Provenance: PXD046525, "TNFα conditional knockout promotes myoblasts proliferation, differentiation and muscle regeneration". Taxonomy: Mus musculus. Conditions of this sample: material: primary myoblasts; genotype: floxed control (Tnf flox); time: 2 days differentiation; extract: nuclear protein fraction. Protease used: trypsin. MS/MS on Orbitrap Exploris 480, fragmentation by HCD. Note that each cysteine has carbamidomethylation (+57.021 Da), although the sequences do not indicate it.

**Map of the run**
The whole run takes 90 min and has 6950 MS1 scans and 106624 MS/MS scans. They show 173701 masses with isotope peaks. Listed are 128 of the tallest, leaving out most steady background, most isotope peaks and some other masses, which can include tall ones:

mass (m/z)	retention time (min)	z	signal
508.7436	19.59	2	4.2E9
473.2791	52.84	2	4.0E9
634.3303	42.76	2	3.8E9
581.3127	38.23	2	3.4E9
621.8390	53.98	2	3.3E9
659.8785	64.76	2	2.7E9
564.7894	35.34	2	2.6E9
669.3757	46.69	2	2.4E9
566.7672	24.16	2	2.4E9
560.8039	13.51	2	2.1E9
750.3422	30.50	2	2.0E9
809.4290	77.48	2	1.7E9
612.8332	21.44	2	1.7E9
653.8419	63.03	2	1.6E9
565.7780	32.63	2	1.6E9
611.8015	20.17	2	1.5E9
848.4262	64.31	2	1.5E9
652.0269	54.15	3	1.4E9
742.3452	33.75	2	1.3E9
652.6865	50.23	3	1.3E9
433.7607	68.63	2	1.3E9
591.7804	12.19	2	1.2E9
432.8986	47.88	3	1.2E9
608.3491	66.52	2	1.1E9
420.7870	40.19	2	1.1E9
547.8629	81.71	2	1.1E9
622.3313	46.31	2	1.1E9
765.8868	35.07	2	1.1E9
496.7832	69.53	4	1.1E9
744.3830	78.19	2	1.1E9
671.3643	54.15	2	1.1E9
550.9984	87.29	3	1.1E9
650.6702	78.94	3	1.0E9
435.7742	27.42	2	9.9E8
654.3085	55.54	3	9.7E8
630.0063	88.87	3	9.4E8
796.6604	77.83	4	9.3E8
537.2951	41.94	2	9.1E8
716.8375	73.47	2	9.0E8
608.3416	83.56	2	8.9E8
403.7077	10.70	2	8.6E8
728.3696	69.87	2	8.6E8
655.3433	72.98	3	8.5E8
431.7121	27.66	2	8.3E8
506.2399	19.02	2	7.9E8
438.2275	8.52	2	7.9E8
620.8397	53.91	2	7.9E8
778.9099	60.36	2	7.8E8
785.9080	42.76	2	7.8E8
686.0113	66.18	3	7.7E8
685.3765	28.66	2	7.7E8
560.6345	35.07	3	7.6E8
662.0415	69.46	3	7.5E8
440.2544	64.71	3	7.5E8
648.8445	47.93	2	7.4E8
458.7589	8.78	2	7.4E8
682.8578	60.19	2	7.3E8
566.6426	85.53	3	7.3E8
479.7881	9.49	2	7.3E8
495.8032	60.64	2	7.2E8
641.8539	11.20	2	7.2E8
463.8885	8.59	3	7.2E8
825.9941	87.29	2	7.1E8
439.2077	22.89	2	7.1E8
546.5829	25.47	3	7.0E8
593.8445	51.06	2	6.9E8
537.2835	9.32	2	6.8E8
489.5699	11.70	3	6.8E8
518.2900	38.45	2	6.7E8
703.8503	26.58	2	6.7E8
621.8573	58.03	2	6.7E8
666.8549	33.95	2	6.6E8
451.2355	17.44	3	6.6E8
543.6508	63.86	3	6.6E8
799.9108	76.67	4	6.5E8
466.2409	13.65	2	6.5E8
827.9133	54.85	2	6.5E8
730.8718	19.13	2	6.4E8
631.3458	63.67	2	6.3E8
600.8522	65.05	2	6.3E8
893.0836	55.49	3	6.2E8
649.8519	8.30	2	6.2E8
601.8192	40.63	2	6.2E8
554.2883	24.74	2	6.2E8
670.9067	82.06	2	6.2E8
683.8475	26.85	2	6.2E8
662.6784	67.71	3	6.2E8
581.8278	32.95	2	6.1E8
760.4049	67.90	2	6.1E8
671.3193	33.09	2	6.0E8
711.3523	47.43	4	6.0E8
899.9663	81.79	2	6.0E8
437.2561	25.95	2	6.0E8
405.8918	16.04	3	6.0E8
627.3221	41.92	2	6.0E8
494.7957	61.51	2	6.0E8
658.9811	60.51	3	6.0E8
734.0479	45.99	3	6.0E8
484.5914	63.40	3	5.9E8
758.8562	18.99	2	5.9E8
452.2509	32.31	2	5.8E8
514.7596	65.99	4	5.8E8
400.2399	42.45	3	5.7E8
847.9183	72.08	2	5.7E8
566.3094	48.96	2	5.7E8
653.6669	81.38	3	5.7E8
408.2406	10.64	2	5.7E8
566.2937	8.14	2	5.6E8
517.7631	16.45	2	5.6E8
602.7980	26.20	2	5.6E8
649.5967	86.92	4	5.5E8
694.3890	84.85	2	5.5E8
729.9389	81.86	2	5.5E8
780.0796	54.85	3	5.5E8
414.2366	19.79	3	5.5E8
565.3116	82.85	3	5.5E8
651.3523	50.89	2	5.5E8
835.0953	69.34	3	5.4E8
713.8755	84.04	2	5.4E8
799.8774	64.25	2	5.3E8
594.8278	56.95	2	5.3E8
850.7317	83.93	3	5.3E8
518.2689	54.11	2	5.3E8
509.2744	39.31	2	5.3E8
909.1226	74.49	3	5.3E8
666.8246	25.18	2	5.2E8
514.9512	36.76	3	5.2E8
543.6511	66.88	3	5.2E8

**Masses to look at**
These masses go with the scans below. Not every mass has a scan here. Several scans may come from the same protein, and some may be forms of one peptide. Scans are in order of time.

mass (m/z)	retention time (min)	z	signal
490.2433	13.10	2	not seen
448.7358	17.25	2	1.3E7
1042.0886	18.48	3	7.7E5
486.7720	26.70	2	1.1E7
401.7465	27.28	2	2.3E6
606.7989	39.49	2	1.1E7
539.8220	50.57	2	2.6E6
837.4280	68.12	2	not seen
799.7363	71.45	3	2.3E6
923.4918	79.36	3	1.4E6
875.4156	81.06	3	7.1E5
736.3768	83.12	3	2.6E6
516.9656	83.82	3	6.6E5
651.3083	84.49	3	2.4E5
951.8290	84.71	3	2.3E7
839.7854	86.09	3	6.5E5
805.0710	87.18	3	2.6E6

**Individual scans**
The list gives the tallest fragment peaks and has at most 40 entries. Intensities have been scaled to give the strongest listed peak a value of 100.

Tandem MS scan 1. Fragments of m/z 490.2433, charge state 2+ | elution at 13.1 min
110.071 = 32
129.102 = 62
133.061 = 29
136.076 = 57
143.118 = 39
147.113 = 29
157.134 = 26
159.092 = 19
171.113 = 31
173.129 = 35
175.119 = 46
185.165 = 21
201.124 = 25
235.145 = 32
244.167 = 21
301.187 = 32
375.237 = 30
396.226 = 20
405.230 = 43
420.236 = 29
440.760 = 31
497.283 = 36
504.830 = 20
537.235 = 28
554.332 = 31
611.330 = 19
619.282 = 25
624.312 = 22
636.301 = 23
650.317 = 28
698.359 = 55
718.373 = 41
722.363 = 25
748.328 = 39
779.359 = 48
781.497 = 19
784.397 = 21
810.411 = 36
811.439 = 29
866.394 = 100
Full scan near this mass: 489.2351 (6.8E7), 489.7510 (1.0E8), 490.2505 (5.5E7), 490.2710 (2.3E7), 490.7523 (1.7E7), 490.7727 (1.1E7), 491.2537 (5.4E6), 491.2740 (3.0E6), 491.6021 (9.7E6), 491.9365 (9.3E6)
Top hit: LSEICTEK
Conf.: 99%
From: E3 ubiquitin-protein ligase listerin (Ltn1, Q6A009)
Fragment matches: y1-H2O+ (129.102); y1+ (147.113); a2+ (173.129); b2+ (201.124); y4+ (537.235); y5+ (650.317); y6+ (779.359); y7+ (866.394)

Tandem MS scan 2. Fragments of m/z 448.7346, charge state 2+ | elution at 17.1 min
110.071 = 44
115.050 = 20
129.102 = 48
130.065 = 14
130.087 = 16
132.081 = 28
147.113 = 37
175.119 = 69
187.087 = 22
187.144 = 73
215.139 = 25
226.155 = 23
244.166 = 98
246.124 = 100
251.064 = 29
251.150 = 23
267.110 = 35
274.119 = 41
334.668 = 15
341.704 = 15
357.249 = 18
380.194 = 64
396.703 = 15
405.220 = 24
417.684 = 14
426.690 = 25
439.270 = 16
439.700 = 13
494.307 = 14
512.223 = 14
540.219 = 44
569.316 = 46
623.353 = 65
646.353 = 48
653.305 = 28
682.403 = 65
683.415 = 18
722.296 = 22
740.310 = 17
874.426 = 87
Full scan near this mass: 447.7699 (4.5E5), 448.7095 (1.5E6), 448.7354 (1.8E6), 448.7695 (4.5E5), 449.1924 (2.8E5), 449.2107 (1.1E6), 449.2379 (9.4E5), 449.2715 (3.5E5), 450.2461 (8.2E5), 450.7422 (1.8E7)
Top hit: SWEHIPK
Conf.: 99%
From: Transmembrane protein 214 (Tmem214, Q8BM55)
Fragment matches: immonium H (110.071); y1-H2O+ (129.102); y1-NH3+ (130.087); y1+ (147.113); y2-H2O+ (226.155); y2+ (244.166); a2+ (246.124); b2+ (274.119); y3+ (357.249); int(EHI) (380.194); y6-NH3++ (396.703); y6++ (405.220); y4+ (494.307); a4+ (512.223); b4+ (540.219); y5+ (623.353); b5+ (653.305)

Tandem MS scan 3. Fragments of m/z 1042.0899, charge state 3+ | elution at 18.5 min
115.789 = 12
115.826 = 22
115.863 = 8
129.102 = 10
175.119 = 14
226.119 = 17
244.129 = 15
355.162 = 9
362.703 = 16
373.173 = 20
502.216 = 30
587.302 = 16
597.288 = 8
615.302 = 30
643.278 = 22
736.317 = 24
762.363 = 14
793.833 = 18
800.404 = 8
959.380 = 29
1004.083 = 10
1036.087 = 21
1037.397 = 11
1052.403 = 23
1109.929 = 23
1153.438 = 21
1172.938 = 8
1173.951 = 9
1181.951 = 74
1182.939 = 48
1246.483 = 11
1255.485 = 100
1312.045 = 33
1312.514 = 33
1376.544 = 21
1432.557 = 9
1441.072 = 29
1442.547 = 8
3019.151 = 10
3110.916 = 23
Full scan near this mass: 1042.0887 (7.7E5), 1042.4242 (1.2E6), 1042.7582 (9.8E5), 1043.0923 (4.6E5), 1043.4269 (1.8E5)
Top hit: DKEEIFGSDADSEDDADSDDEDRGQAHR
Conf.: 99%
From: RNA polymerase II-associated factor 1 homolog (Paf1, Q8K2T8)
Fragment matches: y1+ (175.119); b2-H2O+ (226.119); b2+ (244.129); b3-H2O+ (355.162); y6++ (362.703); b3+ (373.173); b4+ (502.216); a5+ (587.302); b5-H2O+ (597.288); b5+ (615.302); y11++ (643.278); y13++ (736.317); b6+ (762.363); y14++ (793.833); y17++ (959.380); precursor-H2O+++ (1036.087); y19++ (1052.403); y20++ (1109.929); y21++ (1153.438); y22-H2O++ (1172.938); y22++ (1181.951); y23-H2O++ (1246.483); y23++ (1255.485); y24++ (1312.045); y25++ (1376.544); y26-NH3++ (1432.557); y26++ (1441.072)

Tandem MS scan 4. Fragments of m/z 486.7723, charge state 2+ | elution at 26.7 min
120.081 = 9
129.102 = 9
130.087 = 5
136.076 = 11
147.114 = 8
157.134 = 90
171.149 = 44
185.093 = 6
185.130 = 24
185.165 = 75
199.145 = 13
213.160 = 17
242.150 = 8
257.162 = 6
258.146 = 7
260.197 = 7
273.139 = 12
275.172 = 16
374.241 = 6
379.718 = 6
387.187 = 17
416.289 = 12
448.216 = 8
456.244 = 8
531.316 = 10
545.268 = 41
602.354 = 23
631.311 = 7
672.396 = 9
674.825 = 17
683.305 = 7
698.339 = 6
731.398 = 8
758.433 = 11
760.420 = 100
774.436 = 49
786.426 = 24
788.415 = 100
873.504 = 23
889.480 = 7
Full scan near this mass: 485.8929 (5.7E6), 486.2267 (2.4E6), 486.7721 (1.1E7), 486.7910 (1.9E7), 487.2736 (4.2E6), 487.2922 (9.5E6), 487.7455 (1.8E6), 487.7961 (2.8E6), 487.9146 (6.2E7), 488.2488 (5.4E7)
Top hit: ALGEAN(deam)GVLK
Conf.: 99%
From: Transmembrane protein 214 (Tmem214, Q8BM55)
Fragment matches: y1-H2O+ (129.102); y1-NH3+ (130.087); y1+ (147.114); a2+ (157.134); b2+ (185.130); b3+ (242.150); y2+ (260.197); y4+ (416.289); y5+ (531.316); y6+ (602.354); y7+ (731.398); y8+ (788.415)

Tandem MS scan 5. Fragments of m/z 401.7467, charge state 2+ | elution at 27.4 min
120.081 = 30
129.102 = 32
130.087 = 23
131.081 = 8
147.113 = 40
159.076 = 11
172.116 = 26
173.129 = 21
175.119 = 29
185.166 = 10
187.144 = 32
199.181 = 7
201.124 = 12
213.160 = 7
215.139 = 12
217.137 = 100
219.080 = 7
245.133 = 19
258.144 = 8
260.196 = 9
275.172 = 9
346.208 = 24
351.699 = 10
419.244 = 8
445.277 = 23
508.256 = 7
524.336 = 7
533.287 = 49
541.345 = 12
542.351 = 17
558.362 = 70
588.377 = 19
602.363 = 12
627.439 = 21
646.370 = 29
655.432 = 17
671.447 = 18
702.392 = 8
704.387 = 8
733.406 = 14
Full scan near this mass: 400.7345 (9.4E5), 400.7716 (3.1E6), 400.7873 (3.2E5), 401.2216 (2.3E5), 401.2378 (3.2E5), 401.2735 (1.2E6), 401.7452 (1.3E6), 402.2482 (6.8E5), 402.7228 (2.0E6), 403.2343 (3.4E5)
Top hit: MILVAQK
Conf.: 99%
From: E3 ubiquitin-protein ligase listerin (Ltn1, Q6A009)
Fragment matches: y1-H2O+ (129.102); y1-NH3+ (130.087); y1+ (147.113); int(LV-CO) (185.166); int(LV) (213.160); a2+ (217.137); b2+ (245.133); y2-NH3+ (258.144); y2+ (275.172); y3+ (346.208); y4+ (445.277); y5+ (558.362); y6+ (671.447)
Looks chimeric with: ASINMLR, 2+, precursor 402.72. Ions: b2+ (159.076); y1+ (175.119); y3+ (419.244); y4+ (533.287); y5+ (646.370); y6+ (733.406)

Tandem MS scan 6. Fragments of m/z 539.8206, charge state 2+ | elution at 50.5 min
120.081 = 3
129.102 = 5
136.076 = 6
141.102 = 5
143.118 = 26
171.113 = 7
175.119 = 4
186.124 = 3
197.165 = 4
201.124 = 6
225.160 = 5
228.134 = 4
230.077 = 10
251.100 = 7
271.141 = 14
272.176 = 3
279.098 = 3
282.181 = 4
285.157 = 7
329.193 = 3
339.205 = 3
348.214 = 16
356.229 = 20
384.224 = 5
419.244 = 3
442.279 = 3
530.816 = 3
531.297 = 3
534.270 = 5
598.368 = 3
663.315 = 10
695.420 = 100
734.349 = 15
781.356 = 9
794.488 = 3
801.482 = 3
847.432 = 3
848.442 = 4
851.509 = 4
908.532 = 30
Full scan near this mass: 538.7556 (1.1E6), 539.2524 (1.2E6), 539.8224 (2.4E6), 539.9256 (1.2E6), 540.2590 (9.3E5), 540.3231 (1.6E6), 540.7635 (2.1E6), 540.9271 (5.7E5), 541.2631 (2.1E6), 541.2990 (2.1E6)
Top hit: GIGGVPGVLGPR
Conf.: 99%
From: Collagen alpha-1(VIII) chain (Col8a1, Q00780)
Fragment matches: a2+ (143.118); b2+ (171.113); y1+ (175.119); b3+ (228.134); b4+ (285.157); y3+ (329.193); y7++ (348.214); a5+ (356.229); b5+ (384.224); y4+ (442.279); precursor-H2O++ (530.816); y6+ (598.368); y7+ (695.420); y8+ (794.488); y9+ (851.509); y10+ (908.532)
Looks chimeric with: DNLAEDIMR, 2+, precursor 538.76. Ions: b2+ (230.077); y3+ (419.244); y4+ (534.270); y5+ (663.315); y6+ (734.349); y7+ (847.432)

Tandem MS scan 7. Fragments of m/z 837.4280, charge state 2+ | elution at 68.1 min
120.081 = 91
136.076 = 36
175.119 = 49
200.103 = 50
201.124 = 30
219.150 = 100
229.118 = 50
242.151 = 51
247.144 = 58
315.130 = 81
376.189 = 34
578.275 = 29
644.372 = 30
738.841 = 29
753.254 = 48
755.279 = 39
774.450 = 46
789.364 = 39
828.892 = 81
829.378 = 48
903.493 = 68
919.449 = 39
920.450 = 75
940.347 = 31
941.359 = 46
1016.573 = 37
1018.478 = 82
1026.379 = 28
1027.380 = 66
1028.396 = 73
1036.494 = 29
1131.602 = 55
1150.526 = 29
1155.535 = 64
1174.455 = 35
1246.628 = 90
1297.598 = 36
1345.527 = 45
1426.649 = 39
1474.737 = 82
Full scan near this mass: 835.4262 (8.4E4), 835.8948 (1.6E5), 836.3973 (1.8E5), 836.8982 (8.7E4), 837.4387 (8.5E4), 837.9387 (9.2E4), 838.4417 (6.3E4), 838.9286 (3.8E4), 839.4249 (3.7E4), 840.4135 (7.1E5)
Top hit: AQDLDDLENTVATLR
Conf.: 90%
From: Leucine zipper transcription factor-like protein 1 (Lztfl1, Q9JHQ5)
Fragment matches: y1+ (175.119); b2+ (200.103); b3+ (315.130); y7+ (774.450); y8+ (903.493); y9+ (1016.573); y10+ (1131.602); y11+ (1246.628); y13+ (1474.737)

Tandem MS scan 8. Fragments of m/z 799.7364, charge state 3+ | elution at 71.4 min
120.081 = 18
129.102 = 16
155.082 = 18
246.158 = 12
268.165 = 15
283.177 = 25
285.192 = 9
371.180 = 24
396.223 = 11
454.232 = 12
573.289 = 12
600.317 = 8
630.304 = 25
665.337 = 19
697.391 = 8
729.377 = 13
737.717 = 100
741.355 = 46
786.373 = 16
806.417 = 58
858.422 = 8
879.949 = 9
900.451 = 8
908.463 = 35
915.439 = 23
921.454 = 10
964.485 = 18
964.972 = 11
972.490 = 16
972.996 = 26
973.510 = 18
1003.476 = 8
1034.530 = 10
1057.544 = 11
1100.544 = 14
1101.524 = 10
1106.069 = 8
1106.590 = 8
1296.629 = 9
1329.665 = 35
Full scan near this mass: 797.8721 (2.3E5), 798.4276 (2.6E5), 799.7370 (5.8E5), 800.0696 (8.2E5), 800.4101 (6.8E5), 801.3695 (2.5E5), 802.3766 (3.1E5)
Top hit: GEPGLQGFPGKPGFLGEVGPPGM(ox)R
Conf.: 90%
From: Collagen alpha-1(VIII) chain (Col8a1, Q00780)
Fragment matches: immonium F (120.081); int(PG) (155.082); int(PGL) (268.165); int(PGK) (283.177); int(PGLQ) (396.223); b5+ (454.232); y5+ (573.289); int(PGLQGF) (600.317); y6+ (630.304); y13++ (665.337); y7+ (729.377); y22+++ (737.717); b8+ (786.373); y16++ (806.417); y8+ (858.422); y17++ (879.949); y18++ (908.463); y9+ (915.439); y19++ (972.490); y19++ 13C (972.996); y21++ (1057.544); y22++ (1106.069); y13+ (1329.665)

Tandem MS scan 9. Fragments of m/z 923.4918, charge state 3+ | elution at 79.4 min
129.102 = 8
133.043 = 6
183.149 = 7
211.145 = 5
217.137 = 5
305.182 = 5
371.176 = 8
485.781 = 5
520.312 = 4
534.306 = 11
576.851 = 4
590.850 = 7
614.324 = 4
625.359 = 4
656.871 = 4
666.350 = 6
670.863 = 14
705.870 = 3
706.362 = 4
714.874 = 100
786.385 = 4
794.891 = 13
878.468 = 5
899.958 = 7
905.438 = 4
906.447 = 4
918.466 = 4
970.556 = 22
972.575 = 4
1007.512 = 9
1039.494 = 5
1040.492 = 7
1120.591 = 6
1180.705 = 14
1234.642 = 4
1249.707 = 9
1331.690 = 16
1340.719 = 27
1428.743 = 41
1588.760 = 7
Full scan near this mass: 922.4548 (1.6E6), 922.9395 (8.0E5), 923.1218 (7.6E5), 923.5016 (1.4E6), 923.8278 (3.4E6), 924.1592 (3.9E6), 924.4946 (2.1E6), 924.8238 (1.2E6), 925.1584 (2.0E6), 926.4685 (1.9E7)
Top hit: KVKNNLCLPICPPNIESMEILGTK
Conf.: 90%
From: Lymphocyte antigen 6A-2/6E-1 (Ly6a, P05533)
Fragment matches: y1-H2O+ (129.102); immonium C(cam) (133.043); b2-NH3+ (211.145); y3+ (305.182); int(CLP) (371.176); b8++ (485.781); b9++ (534.306); b10++ (590.850); y12++ (666.350); b11++ (670.863); y13-H2O++ (705.870); y13-NH3++ (706.362); y13++ (714.874); y14-NH3++ (786.385); y14++ (794.891); y8+ (878.468); y16++ (899.958); b8+ (970.556); y9+ (1007.512); y10+ (1120.591); y11+ (1234.642); y12+ (1331.690); b11+ (1340.719); y13+ (1428.743)

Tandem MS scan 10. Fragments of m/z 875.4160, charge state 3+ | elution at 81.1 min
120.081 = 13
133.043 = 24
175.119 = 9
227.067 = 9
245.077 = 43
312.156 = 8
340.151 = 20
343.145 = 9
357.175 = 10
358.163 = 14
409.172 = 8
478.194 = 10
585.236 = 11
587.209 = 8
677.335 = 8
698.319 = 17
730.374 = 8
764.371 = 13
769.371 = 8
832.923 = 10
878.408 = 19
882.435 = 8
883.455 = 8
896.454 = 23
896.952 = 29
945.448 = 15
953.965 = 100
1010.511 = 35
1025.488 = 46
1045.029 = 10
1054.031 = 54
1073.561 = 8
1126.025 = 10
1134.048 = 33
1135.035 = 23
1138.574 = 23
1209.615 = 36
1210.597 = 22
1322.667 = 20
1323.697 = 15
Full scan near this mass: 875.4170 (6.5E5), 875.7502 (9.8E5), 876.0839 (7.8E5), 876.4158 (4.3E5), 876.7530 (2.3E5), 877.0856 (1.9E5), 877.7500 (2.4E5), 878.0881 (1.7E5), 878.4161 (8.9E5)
Top hit: EDLCSIN(deam)GAFGHLAIFNSCLQTR
Conf.: 85%
Alternatives: something else 15%
From: E3 ubiquitin-protein ligase listerin (Ltn1, Q6A009)
Fragment matches: immonium F (120.081); immonium C(cam) (133.043); y1+ (175.119); b2-H2O+ (227.067); b2+ (245.077); b3-H2O+ (340.151); int(IN(deam)GA) (357.175); b3+ (358.163); b5-H2O+ (587.209); y5+ (677.335); y12++ (730.374); y6+ (764.371); y7+ (878.408); y16++ (896.454); y16++ 13C (896.952); y17-NH3++ (945.448); y17++ (953.965); y18++ (1010.511); y8+ (1025.488); y19-H2O++ (1045.029); y19++ (1054.031); y20++ (1134.048); y9+ (1138.574); y10+ (1209.615); y11+ (1322.667)

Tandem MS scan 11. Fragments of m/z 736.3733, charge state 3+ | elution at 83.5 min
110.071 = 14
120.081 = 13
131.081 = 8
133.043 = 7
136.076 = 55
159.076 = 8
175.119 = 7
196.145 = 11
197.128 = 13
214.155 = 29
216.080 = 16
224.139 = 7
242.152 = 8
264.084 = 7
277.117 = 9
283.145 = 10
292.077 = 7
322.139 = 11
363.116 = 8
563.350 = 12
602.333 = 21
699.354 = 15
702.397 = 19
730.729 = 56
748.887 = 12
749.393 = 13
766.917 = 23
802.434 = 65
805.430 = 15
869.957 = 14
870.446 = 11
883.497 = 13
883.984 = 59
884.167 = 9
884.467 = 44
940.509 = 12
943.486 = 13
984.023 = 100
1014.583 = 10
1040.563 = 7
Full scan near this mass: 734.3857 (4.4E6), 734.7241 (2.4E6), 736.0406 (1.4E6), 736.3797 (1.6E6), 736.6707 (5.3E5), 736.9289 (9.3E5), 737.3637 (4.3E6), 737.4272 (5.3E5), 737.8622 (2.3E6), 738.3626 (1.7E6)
Top hit: SAYFELVSALCQHVPQVMK
Conf.: 90%
From: E3 ubiquitin-protein ligase listerin (Ltn1, Q6A009)
Fragment matches: immonium H (110.071); immonium F (120.081); a2+ (131.081); immonium C(cam) (133.043); immonium Y (136.076); b2+ (159.076); b3+ (322.139); y5+ (602.333); y12++ (699.354); y13++ (748.887); y13++ 13C (749.393); y14++ (805.430); y15++ (869.957); y16++ (943.486)

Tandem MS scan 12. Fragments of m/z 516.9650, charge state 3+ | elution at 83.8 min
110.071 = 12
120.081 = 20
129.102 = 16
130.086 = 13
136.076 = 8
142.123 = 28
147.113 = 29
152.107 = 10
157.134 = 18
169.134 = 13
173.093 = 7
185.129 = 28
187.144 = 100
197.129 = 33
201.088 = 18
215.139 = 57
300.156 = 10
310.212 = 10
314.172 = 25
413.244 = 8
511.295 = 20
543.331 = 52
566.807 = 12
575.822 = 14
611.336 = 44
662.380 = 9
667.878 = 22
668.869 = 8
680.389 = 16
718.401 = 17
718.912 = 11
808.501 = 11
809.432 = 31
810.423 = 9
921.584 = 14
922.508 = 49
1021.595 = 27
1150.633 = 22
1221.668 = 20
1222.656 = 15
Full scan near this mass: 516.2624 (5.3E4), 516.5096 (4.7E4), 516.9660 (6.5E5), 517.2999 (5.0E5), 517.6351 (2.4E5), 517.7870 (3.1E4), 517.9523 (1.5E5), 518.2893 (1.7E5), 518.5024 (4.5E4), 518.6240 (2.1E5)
Top hit: LTLAEVLEHPWIK
Conf.: 99%
From: Aurora kinase A (Aurka, P97477)
Fragment matches: immonium H (110.071); y1-H2O+ (129.102); y1-NH3+ (130.086); y1+ (147.113); int(LA-CO) (157.134); int(AE-CO) (173.093); int(LA) (185.129); a2+ (187.144); b2-H2O+ (197.129); int(AE) (201.088); b2+ (215.139); int(AEV) (300.156); b3-H2O+ (310.212); int(LAE) (314.172); y8++ (511.295); y4+ (543.331); y9-H2O++ (566.807); y9++ (575.822); y10++ (611.336); y11++ (667.878); y5+ (680.389); y12++ (718.401); y6+ (809.432); y7+ (922.508); y8+ (1021.595); y9+ (1150.633); y10+ (1221.668)

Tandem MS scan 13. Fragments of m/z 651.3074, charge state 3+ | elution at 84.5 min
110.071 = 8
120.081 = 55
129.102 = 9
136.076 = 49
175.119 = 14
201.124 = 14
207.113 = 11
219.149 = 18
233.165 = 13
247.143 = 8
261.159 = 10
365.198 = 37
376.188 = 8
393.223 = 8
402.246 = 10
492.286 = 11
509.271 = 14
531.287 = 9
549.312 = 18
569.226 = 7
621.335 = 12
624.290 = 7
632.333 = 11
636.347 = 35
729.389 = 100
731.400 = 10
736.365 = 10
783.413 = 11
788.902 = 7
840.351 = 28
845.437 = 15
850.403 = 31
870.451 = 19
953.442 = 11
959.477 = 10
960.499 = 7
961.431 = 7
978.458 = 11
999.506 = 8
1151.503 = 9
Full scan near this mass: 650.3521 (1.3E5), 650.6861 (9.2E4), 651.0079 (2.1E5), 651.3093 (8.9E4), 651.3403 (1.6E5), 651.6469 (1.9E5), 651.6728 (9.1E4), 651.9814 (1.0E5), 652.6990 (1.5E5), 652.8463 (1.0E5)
Top hit: DEVHMLDIESFSFLNR
Conf.: 90%
From: RuvB-like 2 (Ruvbl2, Q9WTM5)
Fragment matches: immonium H (110.071); immonium F (120.081); y1+ (175.119); y3+ (402.246); y4+ (549.312); y5+ (636.347); y12++ (736.365); y6+ (783.413); b7+ (840.351); y14-H2O++ (845.437); y7+ (870.451); b8+ (953.442); b10-H2O+ (1151.503)

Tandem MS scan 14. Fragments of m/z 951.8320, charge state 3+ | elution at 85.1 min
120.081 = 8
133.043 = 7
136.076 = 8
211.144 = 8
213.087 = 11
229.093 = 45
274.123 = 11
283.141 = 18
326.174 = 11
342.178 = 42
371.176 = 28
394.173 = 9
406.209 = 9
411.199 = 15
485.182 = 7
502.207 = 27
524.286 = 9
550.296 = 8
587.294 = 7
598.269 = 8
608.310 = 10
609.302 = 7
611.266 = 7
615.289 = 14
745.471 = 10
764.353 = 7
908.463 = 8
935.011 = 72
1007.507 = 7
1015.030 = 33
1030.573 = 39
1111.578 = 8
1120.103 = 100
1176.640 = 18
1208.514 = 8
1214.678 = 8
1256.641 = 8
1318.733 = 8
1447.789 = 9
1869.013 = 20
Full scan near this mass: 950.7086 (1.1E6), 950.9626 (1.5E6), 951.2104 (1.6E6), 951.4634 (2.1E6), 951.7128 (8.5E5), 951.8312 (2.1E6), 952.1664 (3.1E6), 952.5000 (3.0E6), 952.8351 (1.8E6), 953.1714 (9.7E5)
Top hit: NNLCLPICPPNIESMEILGTKVNVK
Conf.: 90%
From: Lymphocyte antigen 6A-2/6E-1 (Ly6a, P05533)
Fragment matches: immonium C(cam) (133.043); int(LP) (211.144); b2+ (229.093); int(LC) (274.123); b3+ (342.178); int(CLP) (371.176); b4-NH3+ (485.182); b4+ (502.207); a5+ (587.294); b5-NH3+ (598.269); b5+ (615.289); y17++ (935.011); y18++ (1015.030); y20-NH3++ (1111.578); y20++ (1120.103); y21++ (1176.640); y11-NH3+ (1214.678); y22++ (1256.641); y12+ (1318.733); y13+ (1447.789); y17+ (1869.013)

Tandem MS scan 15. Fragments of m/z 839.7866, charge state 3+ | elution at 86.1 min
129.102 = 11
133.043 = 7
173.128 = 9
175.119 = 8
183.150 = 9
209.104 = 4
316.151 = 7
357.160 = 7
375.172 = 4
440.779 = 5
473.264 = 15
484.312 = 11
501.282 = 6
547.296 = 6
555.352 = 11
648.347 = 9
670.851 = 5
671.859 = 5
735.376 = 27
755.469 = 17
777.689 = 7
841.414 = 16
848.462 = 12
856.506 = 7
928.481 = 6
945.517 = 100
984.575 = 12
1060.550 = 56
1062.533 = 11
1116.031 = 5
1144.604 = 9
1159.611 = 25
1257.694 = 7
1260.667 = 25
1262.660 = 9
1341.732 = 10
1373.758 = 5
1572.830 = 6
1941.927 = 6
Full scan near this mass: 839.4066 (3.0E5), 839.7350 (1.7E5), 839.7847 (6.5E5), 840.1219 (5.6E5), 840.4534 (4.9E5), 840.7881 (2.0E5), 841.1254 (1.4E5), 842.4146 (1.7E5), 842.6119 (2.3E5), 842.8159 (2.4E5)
Top hit: KELLASLTQCLTVDPLSTSVWR
Conf.: 99%
From: Transmembrane protein 214 (Tmem214, Q8BM55)
Fragment matches: immonium C(cam) (133.043); y1+ (175.119); int(TVD) (316.151); int(CLT-H2O) (357.160); int(CLT) (375.172); y8++ (473.264); b4+ (484.312); y4+ (547.296); b5+ (555.352); y5+ (648.347); y6+ (735.376); b7+ (755.469); y7+ (848.462); b8+ (856.506); y8-NH3+ (928.481); y8+ (945.517); b9+ (984.575); y9+ (1060.550); b10+ (1144.604); y10+ (1159.611); b11+ (1257.694); y11+ (1260.667); b12-NH3+ (1341.732); y12+ (1373.758); b14+ (1572.830)

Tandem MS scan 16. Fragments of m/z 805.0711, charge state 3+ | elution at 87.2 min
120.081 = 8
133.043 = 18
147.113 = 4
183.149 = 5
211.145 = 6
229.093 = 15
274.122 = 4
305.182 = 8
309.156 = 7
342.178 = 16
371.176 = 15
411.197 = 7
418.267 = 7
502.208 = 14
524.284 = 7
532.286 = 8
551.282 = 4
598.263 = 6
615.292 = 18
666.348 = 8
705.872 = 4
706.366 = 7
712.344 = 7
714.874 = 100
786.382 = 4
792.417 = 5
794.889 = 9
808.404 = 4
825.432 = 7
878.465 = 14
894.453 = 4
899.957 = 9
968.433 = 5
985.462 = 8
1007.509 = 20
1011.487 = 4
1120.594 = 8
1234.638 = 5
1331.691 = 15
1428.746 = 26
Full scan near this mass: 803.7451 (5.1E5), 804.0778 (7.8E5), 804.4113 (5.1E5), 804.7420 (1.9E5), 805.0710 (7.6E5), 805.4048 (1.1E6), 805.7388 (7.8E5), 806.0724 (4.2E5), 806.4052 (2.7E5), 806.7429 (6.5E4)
Relative to scan 9, the neutral mass is about 355.26 Da lighter. Recurring here: that scan's y10+, y11+, y12+, y12++, y13+, y13++, y14++ and y16++. Moved by the same mass: scan 9's b8+ to 615.292 (b5+ here), b11+ to 985.462 (b8+ here).
Top hit: NNLCLPICPPNIESMEILGTK
Conf.: 99%
From: Lymphocyte antigen 6A-2/6E-1 (Ly6a, P05533)
Fragment matches: immonium C(cam) (133.043); y1+ (147.113); int(LP-CO) (183.149); int(LP) (211.145); b2+ (229.093); int(LC) (274.122); y3+ (305.182); int(PPN) (309.156); b3+ (342.178); int(CLP) (371.176); y4+ (418.267); b4+ (502.208); int(PPNIE) (551.282); b5-NH3+ (598.263); b5+ (615.292); y12++ (666.348); y13-H2O++ (705.872); y13-NH3++ (706.366); b6+ (712.344); y13++ (714.874); y14-NH3++ (786.382); y14++ (794.889); b7-NH3+ (808.404); b7+ (825.432); y8+ (878.465); y16++ (899.957); b8-NH3+ (968.433); b8+ (985.462); y9+ (1007.509); y10+ (1120.594); y11+ (1234.638); y12+ (1331.691); y13+ (1428.746)

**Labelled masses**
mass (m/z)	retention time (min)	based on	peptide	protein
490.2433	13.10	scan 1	LSEICTEK	Ltn1
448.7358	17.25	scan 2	SWEHIPK	Tmem214
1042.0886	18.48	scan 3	DKEEIFGSDADSEDDADSDDEDRGQAHR	Paf1
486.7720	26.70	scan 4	ALGEAN(deam)GVLK	Tmem214
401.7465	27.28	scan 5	MILVAQK	Ltn1
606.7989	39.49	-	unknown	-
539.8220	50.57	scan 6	GIGGVPGVLGPR	Col8a1
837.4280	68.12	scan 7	AQDLDDLENTVATLR	Lztfl1
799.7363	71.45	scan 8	GEPGLQGFPGKPGFLGEVGPPGM(ox)R	Col8a1
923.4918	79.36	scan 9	KVKNNLCLPICPPNIESMEILGTK	Ly6a
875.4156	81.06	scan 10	EDLCSIN(deam)GAFGHLAIFNSCLQTR	Ltn1
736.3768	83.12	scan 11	SAYFELVSALCQHVPQVMK	Ltn1
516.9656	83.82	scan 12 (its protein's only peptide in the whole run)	LTLAEVLEHPWIK	Aurka (rests on one peptide)
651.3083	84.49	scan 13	DEVHMLDIESFSFLNR	Ruvbl2
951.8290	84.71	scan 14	NNLCLPICPPNIESMEILGTKVNVK	Ly6a
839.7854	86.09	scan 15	KELLASLTQCLTVDPLSTSVWR	Tmem214
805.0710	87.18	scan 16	NNLCLPICPPNIESMEILGTK	Ly6a

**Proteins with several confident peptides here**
- Scans 1, 5, 10 and 11: 4 peptides of E3 ubiquitin-protein ligase listerin (Ltn1, Q6A009). These scans cover residues 273-291, 494-501, 1006-1012 and 1155-1177 of its 1767 residues.
- Scans 2, 4 and 15: 3 peptides of Transmembrane protein 214 (Tmem214, Q8BM55). These scans cover residues 37-46, 383-404 and 424-430 of its 687 residues.
- Scans 6 and 8: 2 peptides of Collagen alpha-1(VIII) chain (Col8a1, Q00780). These scans cover residues 364-375 and 430-453 of its 744 residues.
- Scans 9, 14 and 16: 3 peptides of Lymphocyte antigen 6A-2/6E-1 (Ly6a, P05533). These scans cover residues 68-95 of its 134 residues.